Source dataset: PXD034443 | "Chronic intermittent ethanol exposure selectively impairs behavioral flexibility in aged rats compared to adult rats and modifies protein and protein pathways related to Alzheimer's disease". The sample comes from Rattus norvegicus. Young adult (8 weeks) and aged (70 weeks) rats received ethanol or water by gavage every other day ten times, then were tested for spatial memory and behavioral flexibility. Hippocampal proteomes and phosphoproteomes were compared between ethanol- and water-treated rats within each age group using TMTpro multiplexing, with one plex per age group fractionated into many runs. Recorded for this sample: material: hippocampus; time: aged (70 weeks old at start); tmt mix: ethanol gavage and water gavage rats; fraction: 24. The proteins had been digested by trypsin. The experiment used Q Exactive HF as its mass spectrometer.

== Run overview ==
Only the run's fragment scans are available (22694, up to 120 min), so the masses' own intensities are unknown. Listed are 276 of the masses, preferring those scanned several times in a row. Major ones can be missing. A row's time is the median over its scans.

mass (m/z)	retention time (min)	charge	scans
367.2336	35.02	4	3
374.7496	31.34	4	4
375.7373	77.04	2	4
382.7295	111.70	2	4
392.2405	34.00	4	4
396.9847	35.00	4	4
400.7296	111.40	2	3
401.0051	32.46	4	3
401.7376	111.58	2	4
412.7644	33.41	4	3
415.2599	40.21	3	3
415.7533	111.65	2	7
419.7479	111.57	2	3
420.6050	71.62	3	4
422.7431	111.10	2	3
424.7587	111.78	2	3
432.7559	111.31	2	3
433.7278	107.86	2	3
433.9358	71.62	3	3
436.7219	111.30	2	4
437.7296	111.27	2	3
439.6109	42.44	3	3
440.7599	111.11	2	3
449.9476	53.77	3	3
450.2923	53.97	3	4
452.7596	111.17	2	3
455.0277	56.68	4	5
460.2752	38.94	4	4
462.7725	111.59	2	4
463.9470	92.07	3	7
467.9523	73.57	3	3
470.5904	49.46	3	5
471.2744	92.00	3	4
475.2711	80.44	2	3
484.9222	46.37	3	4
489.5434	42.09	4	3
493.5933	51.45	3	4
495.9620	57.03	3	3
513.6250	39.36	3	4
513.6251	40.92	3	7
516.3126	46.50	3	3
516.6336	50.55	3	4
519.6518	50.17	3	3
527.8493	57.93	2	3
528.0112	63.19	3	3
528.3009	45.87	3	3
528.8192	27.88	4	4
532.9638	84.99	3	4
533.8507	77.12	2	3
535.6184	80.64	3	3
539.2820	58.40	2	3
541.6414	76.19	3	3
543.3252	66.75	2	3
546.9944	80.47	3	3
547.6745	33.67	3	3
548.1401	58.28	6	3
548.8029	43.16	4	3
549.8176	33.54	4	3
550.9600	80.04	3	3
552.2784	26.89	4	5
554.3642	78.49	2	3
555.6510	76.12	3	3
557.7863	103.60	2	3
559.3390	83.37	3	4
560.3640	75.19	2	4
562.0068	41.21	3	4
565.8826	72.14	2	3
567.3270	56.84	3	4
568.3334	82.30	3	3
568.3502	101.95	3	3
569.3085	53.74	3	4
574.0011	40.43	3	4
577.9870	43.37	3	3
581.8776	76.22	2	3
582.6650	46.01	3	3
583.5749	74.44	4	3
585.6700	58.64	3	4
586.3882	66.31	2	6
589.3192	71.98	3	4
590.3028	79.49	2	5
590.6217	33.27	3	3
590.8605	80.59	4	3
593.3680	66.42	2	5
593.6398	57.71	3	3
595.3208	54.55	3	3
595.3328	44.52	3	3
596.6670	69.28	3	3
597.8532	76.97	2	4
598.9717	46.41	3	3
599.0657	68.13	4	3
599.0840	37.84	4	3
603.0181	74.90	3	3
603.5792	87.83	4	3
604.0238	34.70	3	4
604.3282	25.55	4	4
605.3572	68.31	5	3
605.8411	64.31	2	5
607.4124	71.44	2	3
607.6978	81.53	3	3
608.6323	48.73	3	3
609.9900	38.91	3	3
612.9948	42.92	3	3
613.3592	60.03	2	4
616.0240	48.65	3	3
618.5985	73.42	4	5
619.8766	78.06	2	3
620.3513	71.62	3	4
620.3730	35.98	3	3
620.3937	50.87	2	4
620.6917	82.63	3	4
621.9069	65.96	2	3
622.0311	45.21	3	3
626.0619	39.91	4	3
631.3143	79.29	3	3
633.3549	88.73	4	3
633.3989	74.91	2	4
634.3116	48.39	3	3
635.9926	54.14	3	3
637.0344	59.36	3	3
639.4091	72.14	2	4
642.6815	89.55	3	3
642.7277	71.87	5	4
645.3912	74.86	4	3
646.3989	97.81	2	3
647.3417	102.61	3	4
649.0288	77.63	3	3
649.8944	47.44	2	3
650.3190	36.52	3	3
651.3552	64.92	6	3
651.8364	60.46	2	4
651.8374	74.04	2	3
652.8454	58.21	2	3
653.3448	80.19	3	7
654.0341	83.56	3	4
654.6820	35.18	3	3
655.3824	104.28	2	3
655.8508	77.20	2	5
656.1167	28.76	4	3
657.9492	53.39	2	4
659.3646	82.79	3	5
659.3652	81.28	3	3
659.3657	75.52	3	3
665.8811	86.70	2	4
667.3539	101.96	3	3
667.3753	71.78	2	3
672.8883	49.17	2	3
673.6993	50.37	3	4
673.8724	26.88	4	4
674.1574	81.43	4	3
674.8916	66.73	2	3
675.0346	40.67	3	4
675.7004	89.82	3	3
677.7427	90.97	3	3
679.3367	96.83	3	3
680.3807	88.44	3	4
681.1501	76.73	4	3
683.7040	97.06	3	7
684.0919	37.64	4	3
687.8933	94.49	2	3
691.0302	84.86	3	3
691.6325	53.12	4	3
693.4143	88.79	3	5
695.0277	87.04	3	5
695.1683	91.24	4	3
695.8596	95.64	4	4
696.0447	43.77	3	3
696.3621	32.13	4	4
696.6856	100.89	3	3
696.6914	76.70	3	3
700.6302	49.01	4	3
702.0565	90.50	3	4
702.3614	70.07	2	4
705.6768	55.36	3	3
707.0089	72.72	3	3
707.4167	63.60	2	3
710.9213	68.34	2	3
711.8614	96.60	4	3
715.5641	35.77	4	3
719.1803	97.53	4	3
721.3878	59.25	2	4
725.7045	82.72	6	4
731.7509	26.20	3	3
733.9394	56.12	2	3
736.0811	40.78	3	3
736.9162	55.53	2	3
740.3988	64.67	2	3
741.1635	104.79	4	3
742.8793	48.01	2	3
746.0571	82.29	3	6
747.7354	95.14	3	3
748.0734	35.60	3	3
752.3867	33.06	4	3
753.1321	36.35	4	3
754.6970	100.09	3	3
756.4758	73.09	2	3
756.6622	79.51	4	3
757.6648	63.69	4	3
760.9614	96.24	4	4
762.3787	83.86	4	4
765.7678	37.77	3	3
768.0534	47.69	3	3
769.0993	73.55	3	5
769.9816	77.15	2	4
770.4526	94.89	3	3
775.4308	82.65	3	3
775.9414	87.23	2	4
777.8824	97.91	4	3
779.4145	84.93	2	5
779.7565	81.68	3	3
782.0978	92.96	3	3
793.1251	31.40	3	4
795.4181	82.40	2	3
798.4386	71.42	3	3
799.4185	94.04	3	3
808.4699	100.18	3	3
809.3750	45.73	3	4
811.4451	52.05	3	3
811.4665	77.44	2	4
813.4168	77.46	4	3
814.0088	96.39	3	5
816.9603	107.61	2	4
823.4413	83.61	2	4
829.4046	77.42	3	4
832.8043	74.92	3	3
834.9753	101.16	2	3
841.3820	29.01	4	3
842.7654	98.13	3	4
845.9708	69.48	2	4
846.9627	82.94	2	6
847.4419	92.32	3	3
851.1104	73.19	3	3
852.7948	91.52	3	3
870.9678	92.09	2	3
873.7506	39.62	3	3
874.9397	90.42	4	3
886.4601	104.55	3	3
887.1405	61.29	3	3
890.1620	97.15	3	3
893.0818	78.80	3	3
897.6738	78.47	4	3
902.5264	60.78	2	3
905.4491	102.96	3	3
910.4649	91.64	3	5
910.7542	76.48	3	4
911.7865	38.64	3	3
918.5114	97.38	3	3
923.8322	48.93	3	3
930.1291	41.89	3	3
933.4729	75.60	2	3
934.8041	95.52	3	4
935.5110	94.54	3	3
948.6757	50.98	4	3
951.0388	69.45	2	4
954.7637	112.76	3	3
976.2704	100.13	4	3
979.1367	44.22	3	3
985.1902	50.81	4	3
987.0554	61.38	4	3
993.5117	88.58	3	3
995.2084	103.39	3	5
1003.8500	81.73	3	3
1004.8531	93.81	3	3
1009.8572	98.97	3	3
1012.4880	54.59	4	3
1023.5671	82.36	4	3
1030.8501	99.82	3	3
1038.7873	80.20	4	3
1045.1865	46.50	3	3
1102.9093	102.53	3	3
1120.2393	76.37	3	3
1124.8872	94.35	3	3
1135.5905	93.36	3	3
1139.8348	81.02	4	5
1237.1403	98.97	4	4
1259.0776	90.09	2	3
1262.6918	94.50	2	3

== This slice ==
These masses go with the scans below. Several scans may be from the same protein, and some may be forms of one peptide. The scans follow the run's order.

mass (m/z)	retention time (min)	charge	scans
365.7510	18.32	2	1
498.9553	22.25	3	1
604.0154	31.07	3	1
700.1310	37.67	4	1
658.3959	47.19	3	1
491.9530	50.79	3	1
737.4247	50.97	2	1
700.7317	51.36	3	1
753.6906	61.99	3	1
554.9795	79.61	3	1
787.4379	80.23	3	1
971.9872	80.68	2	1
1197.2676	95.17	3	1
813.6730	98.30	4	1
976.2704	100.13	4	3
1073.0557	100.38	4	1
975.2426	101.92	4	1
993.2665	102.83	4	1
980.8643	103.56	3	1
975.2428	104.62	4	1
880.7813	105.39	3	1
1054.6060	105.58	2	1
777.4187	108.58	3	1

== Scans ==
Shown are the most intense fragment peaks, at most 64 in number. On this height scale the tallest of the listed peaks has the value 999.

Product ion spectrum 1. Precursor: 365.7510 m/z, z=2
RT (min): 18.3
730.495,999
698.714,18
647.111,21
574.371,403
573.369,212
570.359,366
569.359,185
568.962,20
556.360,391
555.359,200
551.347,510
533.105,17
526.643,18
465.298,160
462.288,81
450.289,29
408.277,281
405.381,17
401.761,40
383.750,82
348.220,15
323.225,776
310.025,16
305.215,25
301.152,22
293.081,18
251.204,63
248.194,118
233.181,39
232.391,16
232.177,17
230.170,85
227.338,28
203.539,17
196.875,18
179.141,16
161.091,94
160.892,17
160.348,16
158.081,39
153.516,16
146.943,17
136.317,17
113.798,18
Interpretation: none found

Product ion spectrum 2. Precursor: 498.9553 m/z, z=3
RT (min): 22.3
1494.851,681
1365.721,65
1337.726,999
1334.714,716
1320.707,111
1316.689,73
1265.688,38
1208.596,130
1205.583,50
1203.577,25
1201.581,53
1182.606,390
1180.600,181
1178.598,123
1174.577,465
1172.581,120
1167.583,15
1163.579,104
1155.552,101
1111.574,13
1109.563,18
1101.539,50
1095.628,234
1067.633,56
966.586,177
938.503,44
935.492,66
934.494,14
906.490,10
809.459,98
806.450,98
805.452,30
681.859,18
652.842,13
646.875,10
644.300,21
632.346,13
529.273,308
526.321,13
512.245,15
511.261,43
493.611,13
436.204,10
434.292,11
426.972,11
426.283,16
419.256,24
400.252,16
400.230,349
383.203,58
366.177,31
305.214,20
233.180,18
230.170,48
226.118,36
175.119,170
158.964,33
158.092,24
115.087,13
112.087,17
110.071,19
Interpretation: [+304.2071]-NK[+304.2071]DEPQR
Match confidence: confident, 99%
Source protein: CD9 antigen (Cd9, P40241)
What each peak is: {"y1": 175.12, "y3": 400.23, "y4": 529.27, "y5": 644.30, "b1": 419.26, "b2++": 426.28, "b3": 966.59, "b4": 1095.63, "y1-NH3": 158.09, "y3-NH3": 383.20, "y4-H2O": 511.26, "y4-NH3": 512.25, "a4": 1067.63, "p": 1494.85, "immonium R-NH3": 112.09, "whole tag": 305.21}

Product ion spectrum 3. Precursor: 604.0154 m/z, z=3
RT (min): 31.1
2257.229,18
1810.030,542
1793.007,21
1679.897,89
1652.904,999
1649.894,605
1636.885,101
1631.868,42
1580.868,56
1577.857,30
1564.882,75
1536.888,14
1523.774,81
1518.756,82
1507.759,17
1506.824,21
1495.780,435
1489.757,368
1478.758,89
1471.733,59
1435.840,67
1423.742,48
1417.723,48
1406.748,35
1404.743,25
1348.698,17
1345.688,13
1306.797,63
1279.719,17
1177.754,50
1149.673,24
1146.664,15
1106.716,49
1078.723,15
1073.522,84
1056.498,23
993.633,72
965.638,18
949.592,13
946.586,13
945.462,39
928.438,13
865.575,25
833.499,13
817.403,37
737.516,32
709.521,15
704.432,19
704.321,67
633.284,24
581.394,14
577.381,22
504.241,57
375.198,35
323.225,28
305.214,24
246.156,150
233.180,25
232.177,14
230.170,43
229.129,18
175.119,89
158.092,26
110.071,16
Interpretation: [+304.2071]-K[+304.2071]QQLAEEEAR
Match confidence: confident, 99%
Source protein: Inverted formin 2 (Inf2, A0ABK0LVR6)
What each peak is: {"y1": 175.12, "y2": 246.16, "y3": 375.20, "y4": 504.24, "y5": 633.28, "y6": 704.32, "y7": 817.40, "y8": 945.46, "y9": 1073.52, "b1": 737.52, "b2": 865.58, "b3": 993.63, "b4": 1106.72, "b5": 1177.75, "b6": 1306.80, "b7": 1435.84, "b8": 1564.88, "y1-NH3": 158.09, "y2-NH3": 229.13, "y8-NH3": 928.44, "y9-NH3": 1056.50, "a1": 709.52, "a3": 965.64, "a4": 1078.72, "a8": 1536.89, "p": 1810.03, "whole tag": 305.21}

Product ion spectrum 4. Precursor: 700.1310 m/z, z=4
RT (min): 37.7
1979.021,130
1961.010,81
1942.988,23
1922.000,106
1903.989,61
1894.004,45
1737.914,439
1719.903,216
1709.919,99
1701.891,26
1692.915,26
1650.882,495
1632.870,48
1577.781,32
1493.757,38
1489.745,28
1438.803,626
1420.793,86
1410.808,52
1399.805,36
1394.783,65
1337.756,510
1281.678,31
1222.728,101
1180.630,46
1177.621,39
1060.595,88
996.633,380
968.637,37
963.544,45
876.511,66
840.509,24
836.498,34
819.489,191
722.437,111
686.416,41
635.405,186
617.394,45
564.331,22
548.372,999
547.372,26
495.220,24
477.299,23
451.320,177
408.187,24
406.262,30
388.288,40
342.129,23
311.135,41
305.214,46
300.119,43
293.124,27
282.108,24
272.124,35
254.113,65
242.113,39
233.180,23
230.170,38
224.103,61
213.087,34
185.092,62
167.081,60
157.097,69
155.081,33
Interpretation: [+304.2071]-TASK[+304.2071]PEDTPDSPSGPSSPK[+304.2071]
Match confidence: confident, 99%
Source protein: Capping protein regulator and myosin 1 linker 1 (Carmil1, A0A8I6A2B1)
What each peak is: {"y1": 451.32, "y2": 548.37, "y3": 635.41, "y4": 722.44, "y5": 819.49, "y6": 876.51, "y7": 963.54, "y8": 1060.60, "b1": 406.26, "b2": 477.30, "b3": 564.33, "b4": 996.63, "b6": 1222.73, "b7": 1337.76, "b8": 1438.80, "b10": 1650.88, "b11": 1737.91, "b13": 1922.00, "b14": 1979.02, "y3-H2O": 617.39, "b8-H2O": 1420.79, "b10-H2O": 1632.87, "b11-H2O": 1719.90, "b13-H2O": 1903.99, "b14-H2O": 1961.01, "a4": 968.64, "a8": 1410.81, "a11": 1709.92, "a13": 1894.00, "int. GP": 155.08, "int. SP-CO": 157.10, "int. SP-H2O": 167.08, "int. SP": 185.09, "int. PD": 213.09, "int. PSG-H2O": 224.10, "int. PSG": 242.11, "int. SPS-H2O": 254.11, "int. SPS": 272.12, "int. PDS-H2O": 282.11, "int. PDS": 300.12, "int. PED": 342.13, "whole tag": 305.21}

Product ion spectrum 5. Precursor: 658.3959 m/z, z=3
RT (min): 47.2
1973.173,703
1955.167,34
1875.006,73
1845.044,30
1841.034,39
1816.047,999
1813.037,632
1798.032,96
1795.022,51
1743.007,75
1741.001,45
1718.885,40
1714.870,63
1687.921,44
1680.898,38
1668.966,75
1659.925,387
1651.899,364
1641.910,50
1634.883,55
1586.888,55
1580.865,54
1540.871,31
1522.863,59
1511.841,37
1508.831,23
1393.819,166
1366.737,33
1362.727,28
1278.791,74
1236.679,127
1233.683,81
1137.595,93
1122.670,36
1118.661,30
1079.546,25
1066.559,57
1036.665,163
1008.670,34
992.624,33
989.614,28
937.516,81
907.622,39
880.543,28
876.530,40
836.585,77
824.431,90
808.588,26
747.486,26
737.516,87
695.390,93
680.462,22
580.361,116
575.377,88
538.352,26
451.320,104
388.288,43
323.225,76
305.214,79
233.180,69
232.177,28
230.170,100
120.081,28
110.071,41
Interpretation: [+304.2071]-K[+304.2071]VAELEDEK[+304.2071]
Match confidence: confident, 99%
Source protein: Neuronal pentraxin-2 (Nptx2, P97738)
What each peak is: {"y1": 451.32, "y2": 580.36, "y3": 695.39, "y4": 824.43, "y5": 937.52, "y6": 1066.56, "y7": 1137.60, "b1": 737.52, "b2": 836.59, "b3": 907.62, "b4": 1036.67, "b5++": 575.38, "b6": 1278.79, "b7": 1393.82, "b8": 1522.86, "a2": 808.59, "a4": 1008.67, "p": 1973.17, "whole tag": 305.21}

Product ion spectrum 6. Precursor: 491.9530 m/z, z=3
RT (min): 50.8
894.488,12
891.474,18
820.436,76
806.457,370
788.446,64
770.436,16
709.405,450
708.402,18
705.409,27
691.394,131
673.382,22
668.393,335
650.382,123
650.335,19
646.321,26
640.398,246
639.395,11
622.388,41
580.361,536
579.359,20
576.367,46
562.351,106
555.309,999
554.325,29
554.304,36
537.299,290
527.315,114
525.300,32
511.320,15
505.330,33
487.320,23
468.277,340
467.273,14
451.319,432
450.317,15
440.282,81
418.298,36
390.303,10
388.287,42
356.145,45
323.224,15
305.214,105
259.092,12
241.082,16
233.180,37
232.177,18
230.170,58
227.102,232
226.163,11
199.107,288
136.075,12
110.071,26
Interpretation: [+304.2071]-YSIPEEK[+304.2071]
Match confidence: confident, 99%
Source protein: Calcium uptake protein 3, mitochondrial (Micu3, A0A8I6A2H6)
What each peak is: {"y1": 451.32, "y1++": 226.16, "y2": 580.36, "y3": 709.41, "y4": 806.46, "b1": 468.28, "b2": 555.31, "b3": 668.39, "b5": 894.49, "y2-H2O": 562.35, "y3-H2O": 691.39, "y4-H2O": 788.45, "b2-H2O": 537.30, "b3-H2O": 650.38, "a1": 440.28, "a2": 527.32, "a3": 640.40, "int. PE-CO": 199.11, "int. PE": 227.10, "int. EE-H2O": 241.08, "int. EE": 259.09, "int. PEE": 356.15, "immonium Y": 136.08, "whole tag": 305.21}

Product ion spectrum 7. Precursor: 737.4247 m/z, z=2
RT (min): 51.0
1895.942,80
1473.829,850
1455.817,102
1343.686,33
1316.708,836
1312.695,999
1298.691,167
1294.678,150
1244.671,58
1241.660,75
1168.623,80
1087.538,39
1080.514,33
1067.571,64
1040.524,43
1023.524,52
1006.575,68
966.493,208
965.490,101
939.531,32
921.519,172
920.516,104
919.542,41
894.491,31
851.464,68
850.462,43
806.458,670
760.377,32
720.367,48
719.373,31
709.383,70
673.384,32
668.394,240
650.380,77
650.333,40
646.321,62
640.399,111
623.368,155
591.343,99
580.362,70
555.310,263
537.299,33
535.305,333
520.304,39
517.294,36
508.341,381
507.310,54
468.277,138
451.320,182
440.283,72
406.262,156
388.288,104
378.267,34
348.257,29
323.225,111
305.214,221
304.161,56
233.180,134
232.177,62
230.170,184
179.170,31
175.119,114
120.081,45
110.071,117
The same neutral mass as scan 6, in a different charge state and at about the same time. Shared peaks include scan 6's b1, b2, b3, b5, y1, y2 and y4.
Interpretation: [+304.2071]-YSIPEEK[+304.2071]
Match confidence: fairly confident, 95%
Source protein: Calcium uptake protein 3, mitochondrial (Micu3, A0A8I6A2H6)
What each peak is: {"y1": 451.32, "y2": 580.36, "y4": 806.46, "y5": 919.54, "y6": 1006.58, "b1": 468.28, "b2": 555.31, "b3": 668.39, "b5": 894.49, "b6": 1023.52, "b2-H2O": 537.30, "b3-H2O": 650.38, "a1": 440.28, "a3": 640.40, "whole tag": 305.21}

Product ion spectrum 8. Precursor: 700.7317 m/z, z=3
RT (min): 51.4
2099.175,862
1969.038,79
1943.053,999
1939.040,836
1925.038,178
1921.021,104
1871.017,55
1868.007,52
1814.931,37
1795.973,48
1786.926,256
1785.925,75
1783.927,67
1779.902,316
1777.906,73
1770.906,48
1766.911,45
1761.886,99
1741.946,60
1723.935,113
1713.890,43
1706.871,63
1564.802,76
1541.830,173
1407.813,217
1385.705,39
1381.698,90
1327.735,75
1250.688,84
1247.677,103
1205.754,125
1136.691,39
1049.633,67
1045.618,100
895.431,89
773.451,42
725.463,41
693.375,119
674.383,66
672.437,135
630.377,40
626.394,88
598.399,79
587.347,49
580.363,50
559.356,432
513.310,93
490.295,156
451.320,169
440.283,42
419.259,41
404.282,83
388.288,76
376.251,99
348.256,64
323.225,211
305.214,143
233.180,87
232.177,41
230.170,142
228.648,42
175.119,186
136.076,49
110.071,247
Interpretation: [+304.2071]-ATTDSDK[+304.2071]VDLSIAR
Match confidence: confident, 99%
Source protein: Fibrinogen beta chain (Fgb, P14480)
What each peak is: {"y1": 175.12, "y5": 559.36, "y6": 674.38, "y7": 773.45, "y8": 1205.75, "y10": 1407.81, "b1": 376.25, "b4": 693.38, "b6": 895.43, "b7": 1327.74, "b9": 1541.83, "b11": 1741.95, "b11-H2O": 1723.94, "a1": 348.26, "whole tag": 305.21}

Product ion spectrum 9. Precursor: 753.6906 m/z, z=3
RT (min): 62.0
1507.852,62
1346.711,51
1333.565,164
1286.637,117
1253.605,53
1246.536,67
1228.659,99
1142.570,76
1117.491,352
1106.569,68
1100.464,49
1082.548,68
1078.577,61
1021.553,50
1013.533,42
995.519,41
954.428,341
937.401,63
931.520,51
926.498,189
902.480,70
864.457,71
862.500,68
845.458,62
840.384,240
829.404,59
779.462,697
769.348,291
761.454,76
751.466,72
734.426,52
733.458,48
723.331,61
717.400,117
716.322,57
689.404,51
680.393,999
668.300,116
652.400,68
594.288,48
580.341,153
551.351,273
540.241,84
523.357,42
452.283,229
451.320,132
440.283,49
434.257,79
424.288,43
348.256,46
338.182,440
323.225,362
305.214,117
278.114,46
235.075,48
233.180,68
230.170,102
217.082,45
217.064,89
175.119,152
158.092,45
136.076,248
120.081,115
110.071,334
Interpretation: [+304.2071]-FVEVM[+15.9949]SEYNATQSDYR
Match confidence: confident, 99%
Source protein: Syntaxin-1A (Stx1a, P32851)
What each peak is: {"y1": 175.12, "y2": 338.18, "y4": 540.24, "y5": 668.30, "y6": 769.35, "y7": 840.38, "y8": 954.43, "y9": 1117.49, "y10": 1246.54, "y11": 1333.57, "b1": 452.28, "b2": 551.35, "b3": 680.39, "b4": 779.46, "b5": 926.50, "b6": 1013.53, "b7": 1142.57, "y1-NH3": 158.09, "y8-NH3": 937.40, "y9-NH3": 1100.46, "b4-H2O": 761.45, "b5-CH4SO": 862.50, "b6-H2O": 995.52, "b7-CH4SO": 1078.58, "a1": 424.29, "a2": 523.36, "a3": 652.40, "a4": 751.47, "int. M[+15.9949]S-H2O": 217.06, "int. SE": 217.08, "int. M[+15.9949]S": 235.08, "int. YN": 278.11, "immonium F": 120.08, "immonium Y": 136.08, "whole tag": 305.21}

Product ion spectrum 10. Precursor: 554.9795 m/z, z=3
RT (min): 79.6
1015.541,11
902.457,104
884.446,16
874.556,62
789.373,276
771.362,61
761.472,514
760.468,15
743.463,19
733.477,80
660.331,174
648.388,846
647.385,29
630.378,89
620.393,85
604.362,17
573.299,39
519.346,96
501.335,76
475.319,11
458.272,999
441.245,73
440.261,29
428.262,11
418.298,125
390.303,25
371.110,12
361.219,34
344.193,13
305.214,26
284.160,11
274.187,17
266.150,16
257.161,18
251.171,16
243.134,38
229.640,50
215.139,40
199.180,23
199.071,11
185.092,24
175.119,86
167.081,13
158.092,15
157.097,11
Interpretation: [+304.2071]-LTELLESDPSVR
Match confidence: confident, 99%
Source protein: Proton-coupled zinc antiporter SLC30A9, mitochondrial (Slc30a9, A0A8I5ZUD8)
What each peak is: {"y1": 175.12, "y2": 274.19, "y3": 361.22, "y4": 458.27, "y4++": 229.64, "y5": 573.30, "y6": 660.33, "y7": 789.37, "y8": 902.46, "y9": 1015.54, "b1": 418.30, "b2": 519.35, "b3": 648.39, "b4": 761.47, "b5": 874.56, "y1-NH3": 158.09, "y2-NH3": 257.16, "y3-NH3": 344.19, "y4-H2O": 440.26, "y4-NH3": 441.25, "y7-H2O": 771.36, "y8-H2O": 884.45, "b2-H2O": 501.34, "b3-H2O": 630.38, "b4-H2O": 743.46, "a1": 390.30, "a3": 620.39, "a4": 733.48, "int. PS-CO": 157.10, "int. PS-H2O": 167.08, "int. PS": 185.09, "int. EL-CO": 215.14, "int. EL": 243.13, "int. PSV-H2O": 266.15, "int. PSV": 284.16, "whole tag": 305.21}

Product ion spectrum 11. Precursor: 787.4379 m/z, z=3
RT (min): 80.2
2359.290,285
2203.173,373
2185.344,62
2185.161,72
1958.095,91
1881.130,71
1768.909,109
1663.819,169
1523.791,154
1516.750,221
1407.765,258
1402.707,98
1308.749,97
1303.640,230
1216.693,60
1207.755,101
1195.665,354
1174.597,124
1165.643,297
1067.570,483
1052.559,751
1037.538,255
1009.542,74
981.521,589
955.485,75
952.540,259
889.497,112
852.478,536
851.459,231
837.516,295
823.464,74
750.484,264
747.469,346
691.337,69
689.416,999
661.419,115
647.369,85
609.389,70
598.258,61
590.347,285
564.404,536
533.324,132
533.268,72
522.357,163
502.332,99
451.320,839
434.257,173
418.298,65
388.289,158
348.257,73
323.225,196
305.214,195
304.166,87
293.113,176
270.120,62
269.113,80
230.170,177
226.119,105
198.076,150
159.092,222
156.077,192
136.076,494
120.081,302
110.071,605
Interpretation: EVGVYEALK[+304.2071]DDSWLK[+304.2071]
Match confidence: fairly confident, 90%
Source protein: Malate dehydrogenase, cytoplasmic (Mdh1, O88989)
What each peak is: {"y1": 451.32, "y2": 564.40, "y3": 750.48, "y4": 837.52, "y5": 952.54, "y6": 1067.57, "b9++": 647.37, "b11": 1523.79, "y11-H2O": 1958.10, "int. LK[+304.2071]D": 661.42, "immonium Y": 136.08, "immonium W": 159.09, "whole tag": 305.21}

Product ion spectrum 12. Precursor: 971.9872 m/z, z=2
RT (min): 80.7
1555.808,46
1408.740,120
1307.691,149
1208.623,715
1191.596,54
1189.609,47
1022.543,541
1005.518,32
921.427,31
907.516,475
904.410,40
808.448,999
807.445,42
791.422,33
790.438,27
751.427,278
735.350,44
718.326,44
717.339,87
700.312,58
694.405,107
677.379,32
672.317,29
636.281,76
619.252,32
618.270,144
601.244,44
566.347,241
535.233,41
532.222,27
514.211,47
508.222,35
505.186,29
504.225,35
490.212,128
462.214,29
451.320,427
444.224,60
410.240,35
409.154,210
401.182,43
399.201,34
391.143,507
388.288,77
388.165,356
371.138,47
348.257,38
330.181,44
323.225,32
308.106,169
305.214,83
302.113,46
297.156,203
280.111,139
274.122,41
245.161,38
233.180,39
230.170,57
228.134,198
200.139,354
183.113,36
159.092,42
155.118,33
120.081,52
Interpretation: NIC[+57.0215]FTVWDVGGQDK[+304.2071]
Match confidence: confident, 99%
Source protein: ADP-ribosylation factor 4 (Arf4, P61751) (or a close relative)
What each peak is: {"y1": 451.32, "y2": 566.35, "y3": 694.41, "y4": 751.43, "y5": 808.45, "y6": 907.52, "y7": 1022.54, "y8": 1208.62, "y9": 1307.69, "y10": 1408.74, "y11": 1555.81, "b2": 228.13, "b3": 388.17, "b4": 535.23, "b5": 636.28, "b6": 735.35, "b7": 921.43, "y3-NH3": 677.38, "y5-H2O": 790.44, "y5-NH3": 791.42, "y7-NH3": 1005.52, "y8-NH3": 1191.60, "b3-NH3": 371.14, "b5-H2O": 618.27, "b5-NH3": 619.25, "b6-H2O": 717.34, "b6-NH3": 718.33, "b7-NH3": 904.41, "a2": 200.14, "int. IC[+57.0215]": 274.12, "int. C[+57.0215]F-CO": 280.11, "int. WD": 302.11, "int. C[+57.0215]F": 308.11, "int. C[+57.0215]FT-H2O": 391.14, "int. VWD": 401.18, "int. C[+57.0215]FT": 409.15, "int. C[+57.0215]FTV": 508.22, "immonium F": 120.08, "immonium W": 159.09, "whole tag": 305.21}

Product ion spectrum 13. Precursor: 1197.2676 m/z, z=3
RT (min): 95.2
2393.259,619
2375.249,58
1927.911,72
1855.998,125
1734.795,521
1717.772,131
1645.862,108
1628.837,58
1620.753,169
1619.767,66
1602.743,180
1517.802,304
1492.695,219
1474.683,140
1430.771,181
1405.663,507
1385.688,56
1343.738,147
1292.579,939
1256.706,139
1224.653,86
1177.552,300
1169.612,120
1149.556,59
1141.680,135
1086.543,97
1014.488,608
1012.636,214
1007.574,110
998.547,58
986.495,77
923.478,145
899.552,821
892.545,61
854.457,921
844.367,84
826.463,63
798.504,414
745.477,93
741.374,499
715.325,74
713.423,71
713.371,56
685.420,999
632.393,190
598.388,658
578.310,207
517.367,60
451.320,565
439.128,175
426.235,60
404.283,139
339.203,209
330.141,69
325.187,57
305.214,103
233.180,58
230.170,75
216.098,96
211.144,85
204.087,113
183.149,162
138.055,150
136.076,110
Interpretation: [+304.2071]-GSEYLC[+57.0215]YDLSQNPIQSSSDEITLSFK[+304.2071]
Match confidence: confident, 99%
Source protein: Neurexin-3 (Nrxn3, A0A8I6GKL9)
What each peak is: {"y1": 451.32, "y2": 598.39, "y3": 685.42, "y4": 798.50, "y5": 899.55, "y6": 1012.64, "y7": 1141.68, "y8": 1256.71, "y9": 1343.74, "y10": 1430.77, "y11": 1517.80, "y12": 1645.86, "y14": 1856.00, "b3": 578.31, "b4": 741.37, "b5": 854.46, "b6": 1014.49, "b7": 1177.55, "b8": 1292.58, "b9": 1405.66, "b10": 1492.70, "b11": 1620.75, "b12": 1734.80, "y12-NH3": 1628.84, "b10-H2O": 1474.68, "b11-H2O": 1602.74, "b12-NH3": 1717.77, "b14-NH3": 1927.91, "a5": 826.46, "a6": 986.50, "a7": 1149.56, "int. PI-CO": 183.15, "int. PI": 211.14, "int. SQ": 216.10, "int. NPI": 325.19, "int. SQN": 330.14, "int. PIQ": 339.20, "int. PIQS": 426.24, "int. C[+57.0215]YD": 439.13, "immonium Y": 136.08, "whole tag": 305.21}

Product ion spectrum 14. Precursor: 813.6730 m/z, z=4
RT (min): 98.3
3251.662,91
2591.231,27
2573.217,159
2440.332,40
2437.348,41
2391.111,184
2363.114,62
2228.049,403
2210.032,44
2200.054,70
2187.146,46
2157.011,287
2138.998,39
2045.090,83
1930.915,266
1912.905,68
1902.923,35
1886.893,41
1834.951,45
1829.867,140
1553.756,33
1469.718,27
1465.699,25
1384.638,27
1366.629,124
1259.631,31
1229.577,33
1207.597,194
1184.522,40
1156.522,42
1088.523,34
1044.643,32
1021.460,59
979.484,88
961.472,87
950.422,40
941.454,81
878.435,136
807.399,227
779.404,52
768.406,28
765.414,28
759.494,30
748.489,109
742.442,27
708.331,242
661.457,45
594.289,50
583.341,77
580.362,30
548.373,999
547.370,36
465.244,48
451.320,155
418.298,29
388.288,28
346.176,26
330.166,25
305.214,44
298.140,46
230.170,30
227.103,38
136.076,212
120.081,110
Interpretation: [+304.2071]-C[+57.0215]ENVATLDPINFETPEAYISLPK[+304.2071] with a sodium ion in place of a proton (+21.982 Da); the site is not settled
Match confidence: fairly confident, 90%
Source protein: Neurexin-3 (Nrxn3, A0A8I6GKL9)
What each peak is: {"y1": 451.32, "y2": 548.37, "y3": 661.46, "y4": 748.49, "y13": 1834.95, "y15": 2045.09, "b1": 465.24, "b2": 594.29, "b3": 708.33, "b4": 807.40, "b5": 878.44, "b6": 979.48, "b8": 1207.60, "b13": 1829.87, "b14": 1930.92, "b16": 2157.01, "b17": 2228.05, "b18": 2391.11, "b20": 2591.23, "b6-H2O": 961.47, "b14-H2O": 1912.91, "b16-H2O": 2139.00, "b17-H2O": 2210.03, "b20-H2O": 2573.22, "a4": 779.40, "a14": 1902.92, "a17": 2200.05, "a18": 2363.11, "p": 3251.66, "int. PE": 227.10, "int. PEA": 298.14, "int. TLD": 330.17, "immonium F": 120.08, "immonium Y": 136.08, "whole tag": 305.21}

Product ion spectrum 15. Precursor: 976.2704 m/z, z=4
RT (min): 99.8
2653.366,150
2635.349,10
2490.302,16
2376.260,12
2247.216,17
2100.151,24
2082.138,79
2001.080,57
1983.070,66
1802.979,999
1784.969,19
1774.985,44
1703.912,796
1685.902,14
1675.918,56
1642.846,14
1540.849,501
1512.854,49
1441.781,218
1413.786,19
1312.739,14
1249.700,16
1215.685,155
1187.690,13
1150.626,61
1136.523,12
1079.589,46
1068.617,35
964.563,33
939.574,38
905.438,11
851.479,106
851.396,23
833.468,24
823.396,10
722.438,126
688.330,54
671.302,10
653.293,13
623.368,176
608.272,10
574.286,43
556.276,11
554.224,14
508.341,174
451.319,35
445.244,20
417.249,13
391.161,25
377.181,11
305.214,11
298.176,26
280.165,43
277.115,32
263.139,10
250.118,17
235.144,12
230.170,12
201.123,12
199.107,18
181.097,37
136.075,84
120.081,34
Interpretation: [+304.2071]-SK[+304.2071]DEFPEVYVPTVFENYVADIEVDGK[+304.2071]
Match confidence: confident, 99%
Source protein: Rho-related GTP-binding protein RhoB (Rhob, P62747)
What each peak is: {"y1": 451.32, "y2": 508.34, "y3": 623.37, "y4": 722.44, "y5": 851.48, "y6": 964.56, "y7": 1079.59, "y8": 1150.63, "y9": 1249.70, "b3": 939.57, "b4": 1068.62, "b5": 1215.69, "b6": 1312.74, "b7": 1441.78, "b8": 1540.85, "b9": 1703.91, "b10": 1802.98, "b12": 2001.08, "b13": 2100.15, "b14": 2247.22, "b15": 2376.26, "b16": 2490.30, "b17": 2653.37, "y5-H2O": 833.47, "b9-H2O": 1685.90, "b10-H2O": 1784.97, "b12-H2O": 1983.07, "b13-H2O": 2082.14, "b17-H2O": 2635.35, "a5": 1187.69, "a7": 1413.79, "a8": 1512.85, "a9": 1675.92, "a10": 1774.99, "int. PT-H2O": 181.10, "int. PT": 199.11, "int. TV": 201.12, "int. VY-CO": 235.14, "int. VY": 263.14, "int. VPT-H2O": 280.17, "int. VPT": 298.18, "int. NYV": 377.18, "int. FEN": 391.16, "int. PTVF": 445.24, "int. FENY": 554.22, "int. PTVFE": 574.29, "int. PTVFEN": 688.33, "immonium F": 120.08, "immonium Y": 136.08, "whole tag": 305.21}

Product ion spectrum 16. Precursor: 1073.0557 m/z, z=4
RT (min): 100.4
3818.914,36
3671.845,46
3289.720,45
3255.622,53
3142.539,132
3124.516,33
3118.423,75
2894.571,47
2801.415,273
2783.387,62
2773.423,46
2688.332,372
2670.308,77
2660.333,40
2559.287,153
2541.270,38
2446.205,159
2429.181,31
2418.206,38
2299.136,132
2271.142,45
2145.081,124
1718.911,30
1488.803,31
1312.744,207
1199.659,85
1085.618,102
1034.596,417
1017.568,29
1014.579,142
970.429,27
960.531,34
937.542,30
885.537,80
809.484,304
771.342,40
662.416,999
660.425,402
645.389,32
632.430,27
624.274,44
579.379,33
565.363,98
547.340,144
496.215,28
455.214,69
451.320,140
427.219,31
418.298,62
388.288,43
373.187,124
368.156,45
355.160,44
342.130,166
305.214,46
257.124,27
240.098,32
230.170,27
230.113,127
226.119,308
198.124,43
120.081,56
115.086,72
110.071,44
Interpretation: [+304.2071]-LELPQEANLC[+57.0215]FVDVDNHFIELPEDLPQFPNK[+304.2071]
Match confidence: confident, 99%
Source protein: DENN domain-containing protein 5A (Dennd5a, G3V7Q0)
What each peak is: {"y1": 451.32, "y2": 565.36, "y3": 662.42, "y4": 809.48, "y5": 937.54, "y6": 1034.60, "y10": 1488.80, "b1": 418.30, "b2": 547.34, "b3": 660.43, "b5": 885.54, "b6": 1014.58, "b7": 1085.62, "b8": 1199.66, "b9": 1312.74, "b12": 1718.91, "b17": 2299.14, "b18": 2446.21, "b19": 2559.29, "b20": 2688.33, "b21": 2801.42, "b24": 3142.54, "b25": 3255.62, "y3-NH3": 645.39, "y6-NH3": 1017.57, "b18-NH3": 2429.18, "b19-H2O": 2541.27, "b20-H2O": 2670.31, "b21-H2O": 2783.39, "b24-H2O": 3124.52, "a3": 632.43, "a17": 2271.14, "a18": 2418.21, "a20": 2660.33, "a21": 2773.42, "int. PQ-CO": 198.12, "int. PQ": 226.12, "int. PED": 342.13, "int. PQE": 355.16, "int. PQF": 373.19, "int. LPED": 455.21, "immonium H": 110.07, "immonium F": 120.08, "whole tag": 305.21}

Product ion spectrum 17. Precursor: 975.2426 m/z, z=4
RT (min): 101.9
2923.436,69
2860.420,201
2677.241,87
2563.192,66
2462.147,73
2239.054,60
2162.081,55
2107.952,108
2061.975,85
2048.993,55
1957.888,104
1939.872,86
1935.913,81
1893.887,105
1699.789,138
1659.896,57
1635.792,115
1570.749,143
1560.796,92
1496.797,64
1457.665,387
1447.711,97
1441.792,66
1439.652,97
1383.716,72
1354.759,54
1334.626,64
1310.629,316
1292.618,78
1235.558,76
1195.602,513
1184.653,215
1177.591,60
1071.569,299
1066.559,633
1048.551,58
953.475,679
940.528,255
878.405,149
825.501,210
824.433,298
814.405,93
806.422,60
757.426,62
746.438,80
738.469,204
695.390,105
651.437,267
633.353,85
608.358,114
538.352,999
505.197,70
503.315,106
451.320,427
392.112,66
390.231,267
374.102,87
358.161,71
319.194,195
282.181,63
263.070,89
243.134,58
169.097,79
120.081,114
Interpretation: [+304.2071]-TTTSEELEDM[+15.9949]LESGNPAIFASGIIMDSSISK[+304.2071]
Match confidence: confident, 99%
Source protein: Syntaxin-1A (Stx1a, P32851)
What each peak is: {"y1": 451.32, "y2": 538.35, "y3": 651.44, "y4": 738.47, "y5": 825.50, "y6": 940.53, "y7": 1071.57, "y8": 1184.65, "y10": 1354.76, "y11": 1441.79, "y13": 1659.90, "b3": 608.36, "b4": 695.39, "b5": 824.43, "b6": 953.48, "b7": 1066.56, "b8": 1195.60, "b9": 1310.63, "b10": 1457.67, "b11": 1570.75, "b12": 1699.79, "b15": 1957.89, "b18": 2239.05, "b5-H2O": 806.42, "b7-H2O": 1048.55, "b8-H2O": 1177.59, "b9-H2O": 1292.62, "b10-H2O": 1439.65, "b12-CH4SO": 1635.79, "b15-CH4SO": 1893.89, "b15-H2O": 1939.87, "b17-CH4SO": 2061.98, "b17-H2O": 2107.95, "int. PA": 169.10, "int. EL": 243.13, "int. DM[+15.9949]": 263.07, "int. PAI": 282.18, "int. LED": 358.16, "int. EDM[+15.9949]-H2O": 374.10, "int. EDM[+15.9949]": 392.11, "int. LEDM[+15.9949]": 505.20, "immonium F": 120.08}

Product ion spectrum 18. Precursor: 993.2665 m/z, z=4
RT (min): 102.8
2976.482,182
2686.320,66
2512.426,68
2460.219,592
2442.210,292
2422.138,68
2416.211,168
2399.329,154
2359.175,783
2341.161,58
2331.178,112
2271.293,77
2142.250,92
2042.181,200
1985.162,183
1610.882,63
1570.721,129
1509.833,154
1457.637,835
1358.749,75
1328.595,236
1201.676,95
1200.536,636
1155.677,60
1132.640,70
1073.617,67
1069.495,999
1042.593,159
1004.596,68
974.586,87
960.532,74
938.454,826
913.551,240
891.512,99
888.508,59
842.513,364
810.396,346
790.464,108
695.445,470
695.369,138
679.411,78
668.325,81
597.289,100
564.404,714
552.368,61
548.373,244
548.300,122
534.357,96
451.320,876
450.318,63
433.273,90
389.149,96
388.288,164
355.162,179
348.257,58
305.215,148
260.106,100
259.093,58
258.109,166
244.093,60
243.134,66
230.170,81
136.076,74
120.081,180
Interpretation: [+304.2071]-QDFDQMMQEIEEVK[+304.2071]TPEQLEAFMLK[+304.2071]
Match confidence: confident, 99%
Source protein: Proton-coupled zinc antiporter SLC30A9, mitochondrial (Slc30a9, A0A8I5ZUD8)
What each peak is: {"y1": 451.32, "y2": 564.40, "y3": 695.45, "y4": 842.51, "y5": 913.55, "y6": 1042.59, "y7": 1155.68, "y10": 1509.83, "y11": 1610.88, "y13": 2142.25, "y14": 2271.29, "b1": 433.27, "b2": 548.30, "b3": 695.37, "b4": 810.40, "b5": 938.45, "b6": 1069.50, "b7": 1200.54, "b8": 1328.60, "b9": 1457.64, "b10": 1570.72, "int. EI": 243.13, "int. DQ": 244.09, "int. QE": 258.11, "int. EE": 259.09, "int. QM": 260.11, "int. PEQ": 355.16, "int. MQE": 389.15, "int. K[+304.2071]T": 534.36, "int. PEQLE": 597.29, "int. PEQLEA": 668.33, "int. EEVK[+304.2071]": 790.46, "immonium F": 120.08, "whole tag": 305.22}

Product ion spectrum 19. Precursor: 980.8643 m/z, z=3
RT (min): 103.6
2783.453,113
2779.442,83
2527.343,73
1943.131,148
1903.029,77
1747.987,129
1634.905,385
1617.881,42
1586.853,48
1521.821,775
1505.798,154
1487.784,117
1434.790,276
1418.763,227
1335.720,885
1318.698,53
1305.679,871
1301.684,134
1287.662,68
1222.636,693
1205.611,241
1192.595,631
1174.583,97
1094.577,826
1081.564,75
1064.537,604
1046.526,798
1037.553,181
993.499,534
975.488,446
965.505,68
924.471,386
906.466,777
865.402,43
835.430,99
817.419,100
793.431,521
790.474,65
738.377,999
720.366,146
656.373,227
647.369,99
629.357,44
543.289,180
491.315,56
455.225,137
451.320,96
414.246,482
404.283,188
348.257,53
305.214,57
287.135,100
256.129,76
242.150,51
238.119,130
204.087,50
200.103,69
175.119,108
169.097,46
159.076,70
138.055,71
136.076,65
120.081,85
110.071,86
Interpretation: [+304.2071]-VSC[+57.0215]SPASAQLLSVLQGLMHLEPAAR with an M+1 precursor
Match confidence: confident, 99%
Source protein: Inverted formin 2 (Inf2, A0ABK0LVR6)
What each peak is: {"y1": 175.12, "y4": 414.25, "y5": 543.29, "y6": 656.37, "y7": 793.43, "y8": 924.47, "y9": 1037.55, "y10": 1094.58, "y11": 1222.64, "y12": 1335.72, "y13": 1434.79, "y14": 1521.82, "y15": 1634.91, "y16": 1747.99, "b1": 404.28, "b2": 491.32, "b4": 738.38, "b5": 835.43, "b6": 906.47, "b7": 993.50, "b8": 1064.54, "b9": 1192.60, "b10": 1305.68, "b11": 1418.76, "b12": 1505.80, "b16": 1903.03, "y11-NH3": 1205.61, "y12-NH3": 1318.70, "y15-NH3": 1617.88, "b4-H2O": 720.37, "b5-H2O": 817.42, "b7-H2O": 975.49, "b8-H2O": 1046.53, "b9-H2O": 1174.58, "b10-H2O": 1287.66, "b12-H2O": 1487.78, "b13-H2O": 1586.85, "a7": 965.51, "int. AS": 159.08, "int. PA": 169.10, "int. AQ": 200.10, "int. SPA-H2O": 238.12, "int. QL": 242.15, "int. SPA": 256.13, "int. SAQ": 287.14, "int. PASAQ": 455.23, "immonium H": 110.07, "whole tag": 305.21}

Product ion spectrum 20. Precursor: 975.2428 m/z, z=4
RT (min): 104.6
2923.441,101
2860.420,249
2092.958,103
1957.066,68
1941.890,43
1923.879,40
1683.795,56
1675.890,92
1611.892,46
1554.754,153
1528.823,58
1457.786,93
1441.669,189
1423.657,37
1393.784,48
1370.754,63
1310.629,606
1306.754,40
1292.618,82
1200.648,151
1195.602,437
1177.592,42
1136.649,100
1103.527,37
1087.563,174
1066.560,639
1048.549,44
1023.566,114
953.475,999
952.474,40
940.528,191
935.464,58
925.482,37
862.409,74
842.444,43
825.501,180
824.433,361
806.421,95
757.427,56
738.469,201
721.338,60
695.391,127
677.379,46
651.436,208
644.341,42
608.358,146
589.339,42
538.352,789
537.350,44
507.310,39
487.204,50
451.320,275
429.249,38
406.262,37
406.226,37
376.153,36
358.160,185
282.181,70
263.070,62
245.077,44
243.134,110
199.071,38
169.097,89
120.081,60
Same precursor as scan 17, but 3 min later. A modification may sit on another residue here, which would move the fragments between the two sites. Shared peaks include scan 17's b8, b9, y1, y2, y3, y4, y5 and y6.
Interpretation: [+304.2071]-TTTSEELEDMLESGNPAIFASGIIM[+15.9949]DSSISK[+304.2071]
Match confidence: confident, 99%
Source protein: Syntaxin-1A (Stx1a, P32851)
What each peak is: {"y1": 451.32, "y2": 538.35, "y3": 651.44, "y4": 738.47, "y5": 825.50, "y6": 940.53, "y7": 1087.56, "y8": 1200.65, "y10": 1370.75, "y11": 1457.79, "y12": 1528.82, "y13": 1675.89, "y16": 1957.07, "b1": 406.26, "b2": 507.31, "b3": 608.36, "b4": 695.39, "b5": 824.43, "b6": 953.48, "b7": 1066.56, "b8": 1195.60, "b9": 1310.63, "b10": 1441.67, "b11": 1554.75, "b12": 1683.80, "b15": 1941.89, "y7-CH4SO": 1023.57, "y8-CH4SO": 1136.65, "y10-CH4SO": 1306.75, "y11-CH4SO": 1393.78, "y13-CH4SO": 1611.89, "b4-H2O": 677.38, "b5-H2O": 806.42, "b6-H2O": 935.46, "b7-H2O": 1048.55, "b8-H2O": 1177.59, "b9-H2O": 1292.62, "b10-H2O": 1423.66, "b15-H2O": 1923.88, "b17-NH3": 2092.96, "a6": 925.48, "int. PA": 169.10, "int. EL": 243.13, "int. ED": 245.08, "int. M[+15.9949]D": 263.07, "int. PAI": 282.18, "int. LED": 358.16, "int. IM[+15.9949]D": 376.15, "int. PAIF": 429.25, "int. ELED": 487.20, "immonium F": 120.08}

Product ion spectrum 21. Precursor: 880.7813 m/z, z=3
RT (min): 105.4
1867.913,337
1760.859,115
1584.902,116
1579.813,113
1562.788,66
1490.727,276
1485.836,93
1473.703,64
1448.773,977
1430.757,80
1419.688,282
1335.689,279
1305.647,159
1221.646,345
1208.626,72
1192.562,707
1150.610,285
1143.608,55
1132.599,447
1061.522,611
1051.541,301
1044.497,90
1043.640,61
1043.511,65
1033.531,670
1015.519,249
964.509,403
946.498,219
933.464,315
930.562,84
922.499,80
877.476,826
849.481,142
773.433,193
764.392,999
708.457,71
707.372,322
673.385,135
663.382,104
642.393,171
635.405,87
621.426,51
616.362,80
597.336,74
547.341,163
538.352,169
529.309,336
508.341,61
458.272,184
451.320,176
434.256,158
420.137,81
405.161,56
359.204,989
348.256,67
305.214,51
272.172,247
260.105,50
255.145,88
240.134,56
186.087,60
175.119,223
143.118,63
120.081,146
Interpretation: [+304.2071]-ELC[+57.0215]GLSSVANLMQC[+57.0215]MLAVSPR
Match confidence: confident, 99%
Source protein: Phosphoinositide phospholipase C (Plcl2, F1M324)
What each peak is: {"y1": 175.12, "y2": 272.17, "y3": 359.20, "y4": 458.27, "y5": 529.31, "y6": 642.39, "y7": 773.43, "y8": 933.46, "y9": 1061.52, "y10": 1192.56, "y11": 1305.65, "y12": 1419.69, "y13": 1490.73, "b1": 434.26, "b2": 547.34, "b3": 707.37, "b4": 764.39, "b5": 877.48, "b6": 964.51, "b7": 1051.54, "b8": 1150.61, "b9": 1221.65, "b10": 1335.69, "b11": 1448.77, "b12": 1579.81, "b14": 1867.91, "y2-NH3": 255.15, "y9-H2O": 1043.51, "y9-NH3": 1044.50, "y13-NH3": 1473.70, "b6-H2O": 946.50, "b7-H2O": 1033.53, "b8-H2O": 1132.60, "b11-H2O": 1430.76, "b12-NH3": 1562.79, "a5": 849.48, "int. AN": 186.09, "int. MQ": 260.11, "int. C[+57.0215]ML": 405.16, "int. MQC[+57.0215]": 420.14, "whole tag": 305.21}

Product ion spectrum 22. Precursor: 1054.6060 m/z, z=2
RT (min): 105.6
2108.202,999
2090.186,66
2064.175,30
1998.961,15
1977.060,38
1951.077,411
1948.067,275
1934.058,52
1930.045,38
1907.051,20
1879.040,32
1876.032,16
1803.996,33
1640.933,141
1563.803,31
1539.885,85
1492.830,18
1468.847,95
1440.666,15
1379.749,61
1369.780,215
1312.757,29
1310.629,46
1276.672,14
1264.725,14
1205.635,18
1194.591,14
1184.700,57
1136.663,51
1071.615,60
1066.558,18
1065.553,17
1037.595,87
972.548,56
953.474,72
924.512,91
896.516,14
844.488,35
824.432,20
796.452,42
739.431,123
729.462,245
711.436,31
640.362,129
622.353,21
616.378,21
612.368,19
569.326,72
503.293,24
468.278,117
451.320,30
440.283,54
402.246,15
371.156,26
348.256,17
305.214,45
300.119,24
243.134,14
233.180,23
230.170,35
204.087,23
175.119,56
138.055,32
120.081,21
Interpretation: [+304.2071]-YTAVGQLVQDLLTQVR
Match confidence: confident, 99%
Source protein: Ras and Rab interactor 1 (Rin1, P97680)
What each peak is: {"y1": 175.12, "y3": 402.25, "y4": 503.29, "y5": 616.38, "y6": 729.46, "y7": 844.49, "y8": 972.55, "y9": 1071.62, "y10": 1184.70, "y11": 1312.76, "y12": 1369.78, "y13": 1468.85, "y14": 1539.89, "y15": 1640.93, "b1": 468.28, "b2": 569.33, "b3": 640.36, "b4": 739.43, "b5": 796.45, "b6": 924.51, "b7": 1037.60, "b8": 1136.66, "b9": 1264.73, "b10": 1379.75, "b11": 1492.83, "b3-H2O": 622.35, "a1": 440.28, "a3": 612.37, "a4": 711.44, "a6": 896.52, "p": 2108.20, "whole tag": 305.21}

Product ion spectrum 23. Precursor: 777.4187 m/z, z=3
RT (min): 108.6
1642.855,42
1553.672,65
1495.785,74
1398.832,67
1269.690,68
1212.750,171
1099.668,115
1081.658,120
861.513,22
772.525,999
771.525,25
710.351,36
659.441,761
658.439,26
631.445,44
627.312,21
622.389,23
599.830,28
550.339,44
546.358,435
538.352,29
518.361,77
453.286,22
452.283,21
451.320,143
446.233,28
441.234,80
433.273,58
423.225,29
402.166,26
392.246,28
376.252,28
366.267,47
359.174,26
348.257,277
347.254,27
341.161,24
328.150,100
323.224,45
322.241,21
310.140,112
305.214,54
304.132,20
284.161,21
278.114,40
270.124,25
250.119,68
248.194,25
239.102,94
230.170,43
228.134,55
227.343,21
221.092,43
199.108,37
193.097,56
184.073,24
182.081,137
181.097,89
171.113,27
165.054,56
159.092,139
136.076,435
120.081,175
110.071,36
Interpretation: [+304.2071]-AGLILPTELWTAMLNYGY
Match confidence: confident, 99%
Source protein: Neurexin-3 (Nrxn3, A0A8I6GKL9)
What each peak is: {"y1": 182.08, "y2": 239.10, "y3": 402.17, "b1": 376.25, "b2": 433.27, "b3": 546.36, "b4": 659.44, "b5": 772.53, "b8": 1099.67, "b9": 1212.75, "b10": 1398.83, "y2-H2O": 221.09, "b8-H2O": 1081.66, "a1": 348.26, "a3": 518.36, "a4": 631.45, "int. GL": 171.11, "int. PT-H2O": 181.10, "int. PT": 199.11, "int. LN": 228.13, "int. NY-CO": 250.12, "int. NY": 278.11, "int. TAM": 304.13, "int. PTE-H2O": 310.14, "int. PTE": 328.15, "int. WTA-H2O": 341.16, "int. WTA": 359.17, "int. LPTE": 441.23, "int. PTELW": 627.31, "immonium Y": 136.08, "immonium W": 159.09, "whole tag": 305.21}

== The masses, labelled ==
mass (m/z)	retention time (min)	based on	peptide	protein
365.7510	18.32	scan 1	unassigned	-
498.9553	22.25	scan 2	[+304.2071]-NK[+304.2071]DEPQR	Cd9
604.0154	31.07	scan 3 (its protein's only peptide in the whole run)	[+304.2071]-K[+304.2071]QQLAEEEAR	Inf2 (rests on one peptide)
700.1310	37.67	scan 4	[+304.2071]-TASK[+304.2071]PEDTPDSPSGPSSPK[+304.2071]	Carmil1
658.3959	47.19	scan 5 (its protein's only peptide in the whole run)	[+304.2071]-K[+304.2071]VAELEDEK[+304.2071]	Nptx2 (rests on one peptide)
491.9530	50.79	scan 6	[+304.2071]-YSIPEEK[+304.2071]	Micu3
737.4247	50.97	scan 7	[+304.2071]-YSIPEEK[+304.2071]	Micu3
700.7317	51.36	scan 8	[+304.2071]-ATTDSDK[+304.2071]VDLSIAR	Fgb
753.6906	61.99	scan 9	[+304.2071]-FVEVM[+15.9949]SEYNATQSDYR	Stx1a
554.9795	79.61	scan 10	[+304.2071]-LTELLESDPSVR	Slc30a9
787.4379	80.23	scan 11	EVGVYEALK[+304.2071]DDSWLK[+304.2071]	Mdh1
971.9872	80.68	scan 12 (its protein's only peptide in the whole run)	NIC[+57.0215]FTVWDVGGQDK[+304.2071]	Arf4 (or a close relative) (rests on one peptide)
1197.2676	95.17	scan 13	[+304.2071]-GSEYLC[+57.0215]YDLSQNPIQSSSDEITLSFK[+304.2071]	Nrxn3
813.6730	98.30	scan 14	[+304.2071]-C[+57.0215]ENVATLDPINFETPEAYISLPK[+304.2071] with a sodium ion in place of a proton (+21.982 Da); the site is not settled	Nrxn3
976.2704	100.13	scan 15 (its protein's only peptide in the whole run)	[+304.2071]-SK[+304.2071]DEFPEVYVPTVFENYVADIEVDGK[+304.2071]	Rhob (rests on one peptide)
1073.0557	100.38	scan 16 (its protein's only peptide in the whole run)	[+304.2071]-LELPQEANLC[+57.0215]FVDVDNHFIELPEDLPQFPNK[+304.2071]	Dennd5a (rests on one peptide)
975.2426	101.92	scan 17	[+304.2071]-TTTSEELEDM[+15.9949]LESGNPAIFASGIIMDSSISK[+304.2071]	Stx1a
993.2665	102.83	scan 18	[+304.2071]-QDFDQMMQEIEEVK[+304.2071]TPEQLEAFMLK[+304.2071]	Slc30a9
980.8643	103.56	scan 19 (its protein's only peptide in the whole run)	[+304.2071]-VSC[+57.0215]SPASAQLLSVLQGLMHLEPAAR with an M+1 precursor	Inf2 (rests on one peptide)
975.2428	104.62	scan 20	[+304.2071]-TTTSEELEDMLESGNPAIFASGIIM[+15.9949]DSSISK[+304.2071]	Stx1a
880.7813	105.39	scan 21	[+304.2071]-ELC[+57.0215]GLSSVANLMQC[+57.0215]MLAVSPR	Plcl2
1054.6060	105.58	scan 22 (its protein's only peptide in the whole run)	[+304.2071]-YTAVGQLVQDLLTQVR	Rin1 (rests on one peptide)
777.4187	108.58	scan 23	[+304.2071]-AGLILPTELWTAMLNYGY	Nrxn3

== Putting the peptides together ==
- Scans 3 and 19: 2 peptides of Inverted formin 2 (Inf2, A0ABK0LVR6). These scans cover residues 307-331 and 988-997 of its 1286 residues.
- Scans 9, 17 and 20: 2 peptides of Syntaxin-1A (Stx1a, P32851). These scans cover residues 127-142 and 159-189 of its 288 residues.
- Scans 10 and 18: 2 peptides of Proton-coupled zinc antiporter SLC30A9, mitochondrial (Slc30a9, A0A8I5ZUD8). These scans cover residues 461-472 and 508-532 of its 567 residues.
- Scans 13, 14 and 23: 3 peptides of Neurexin-3 (Nrxn3, A0A8I6GKL9). These scans cover residues 247-272, 424-446 and 574-591 of its 1650 residues.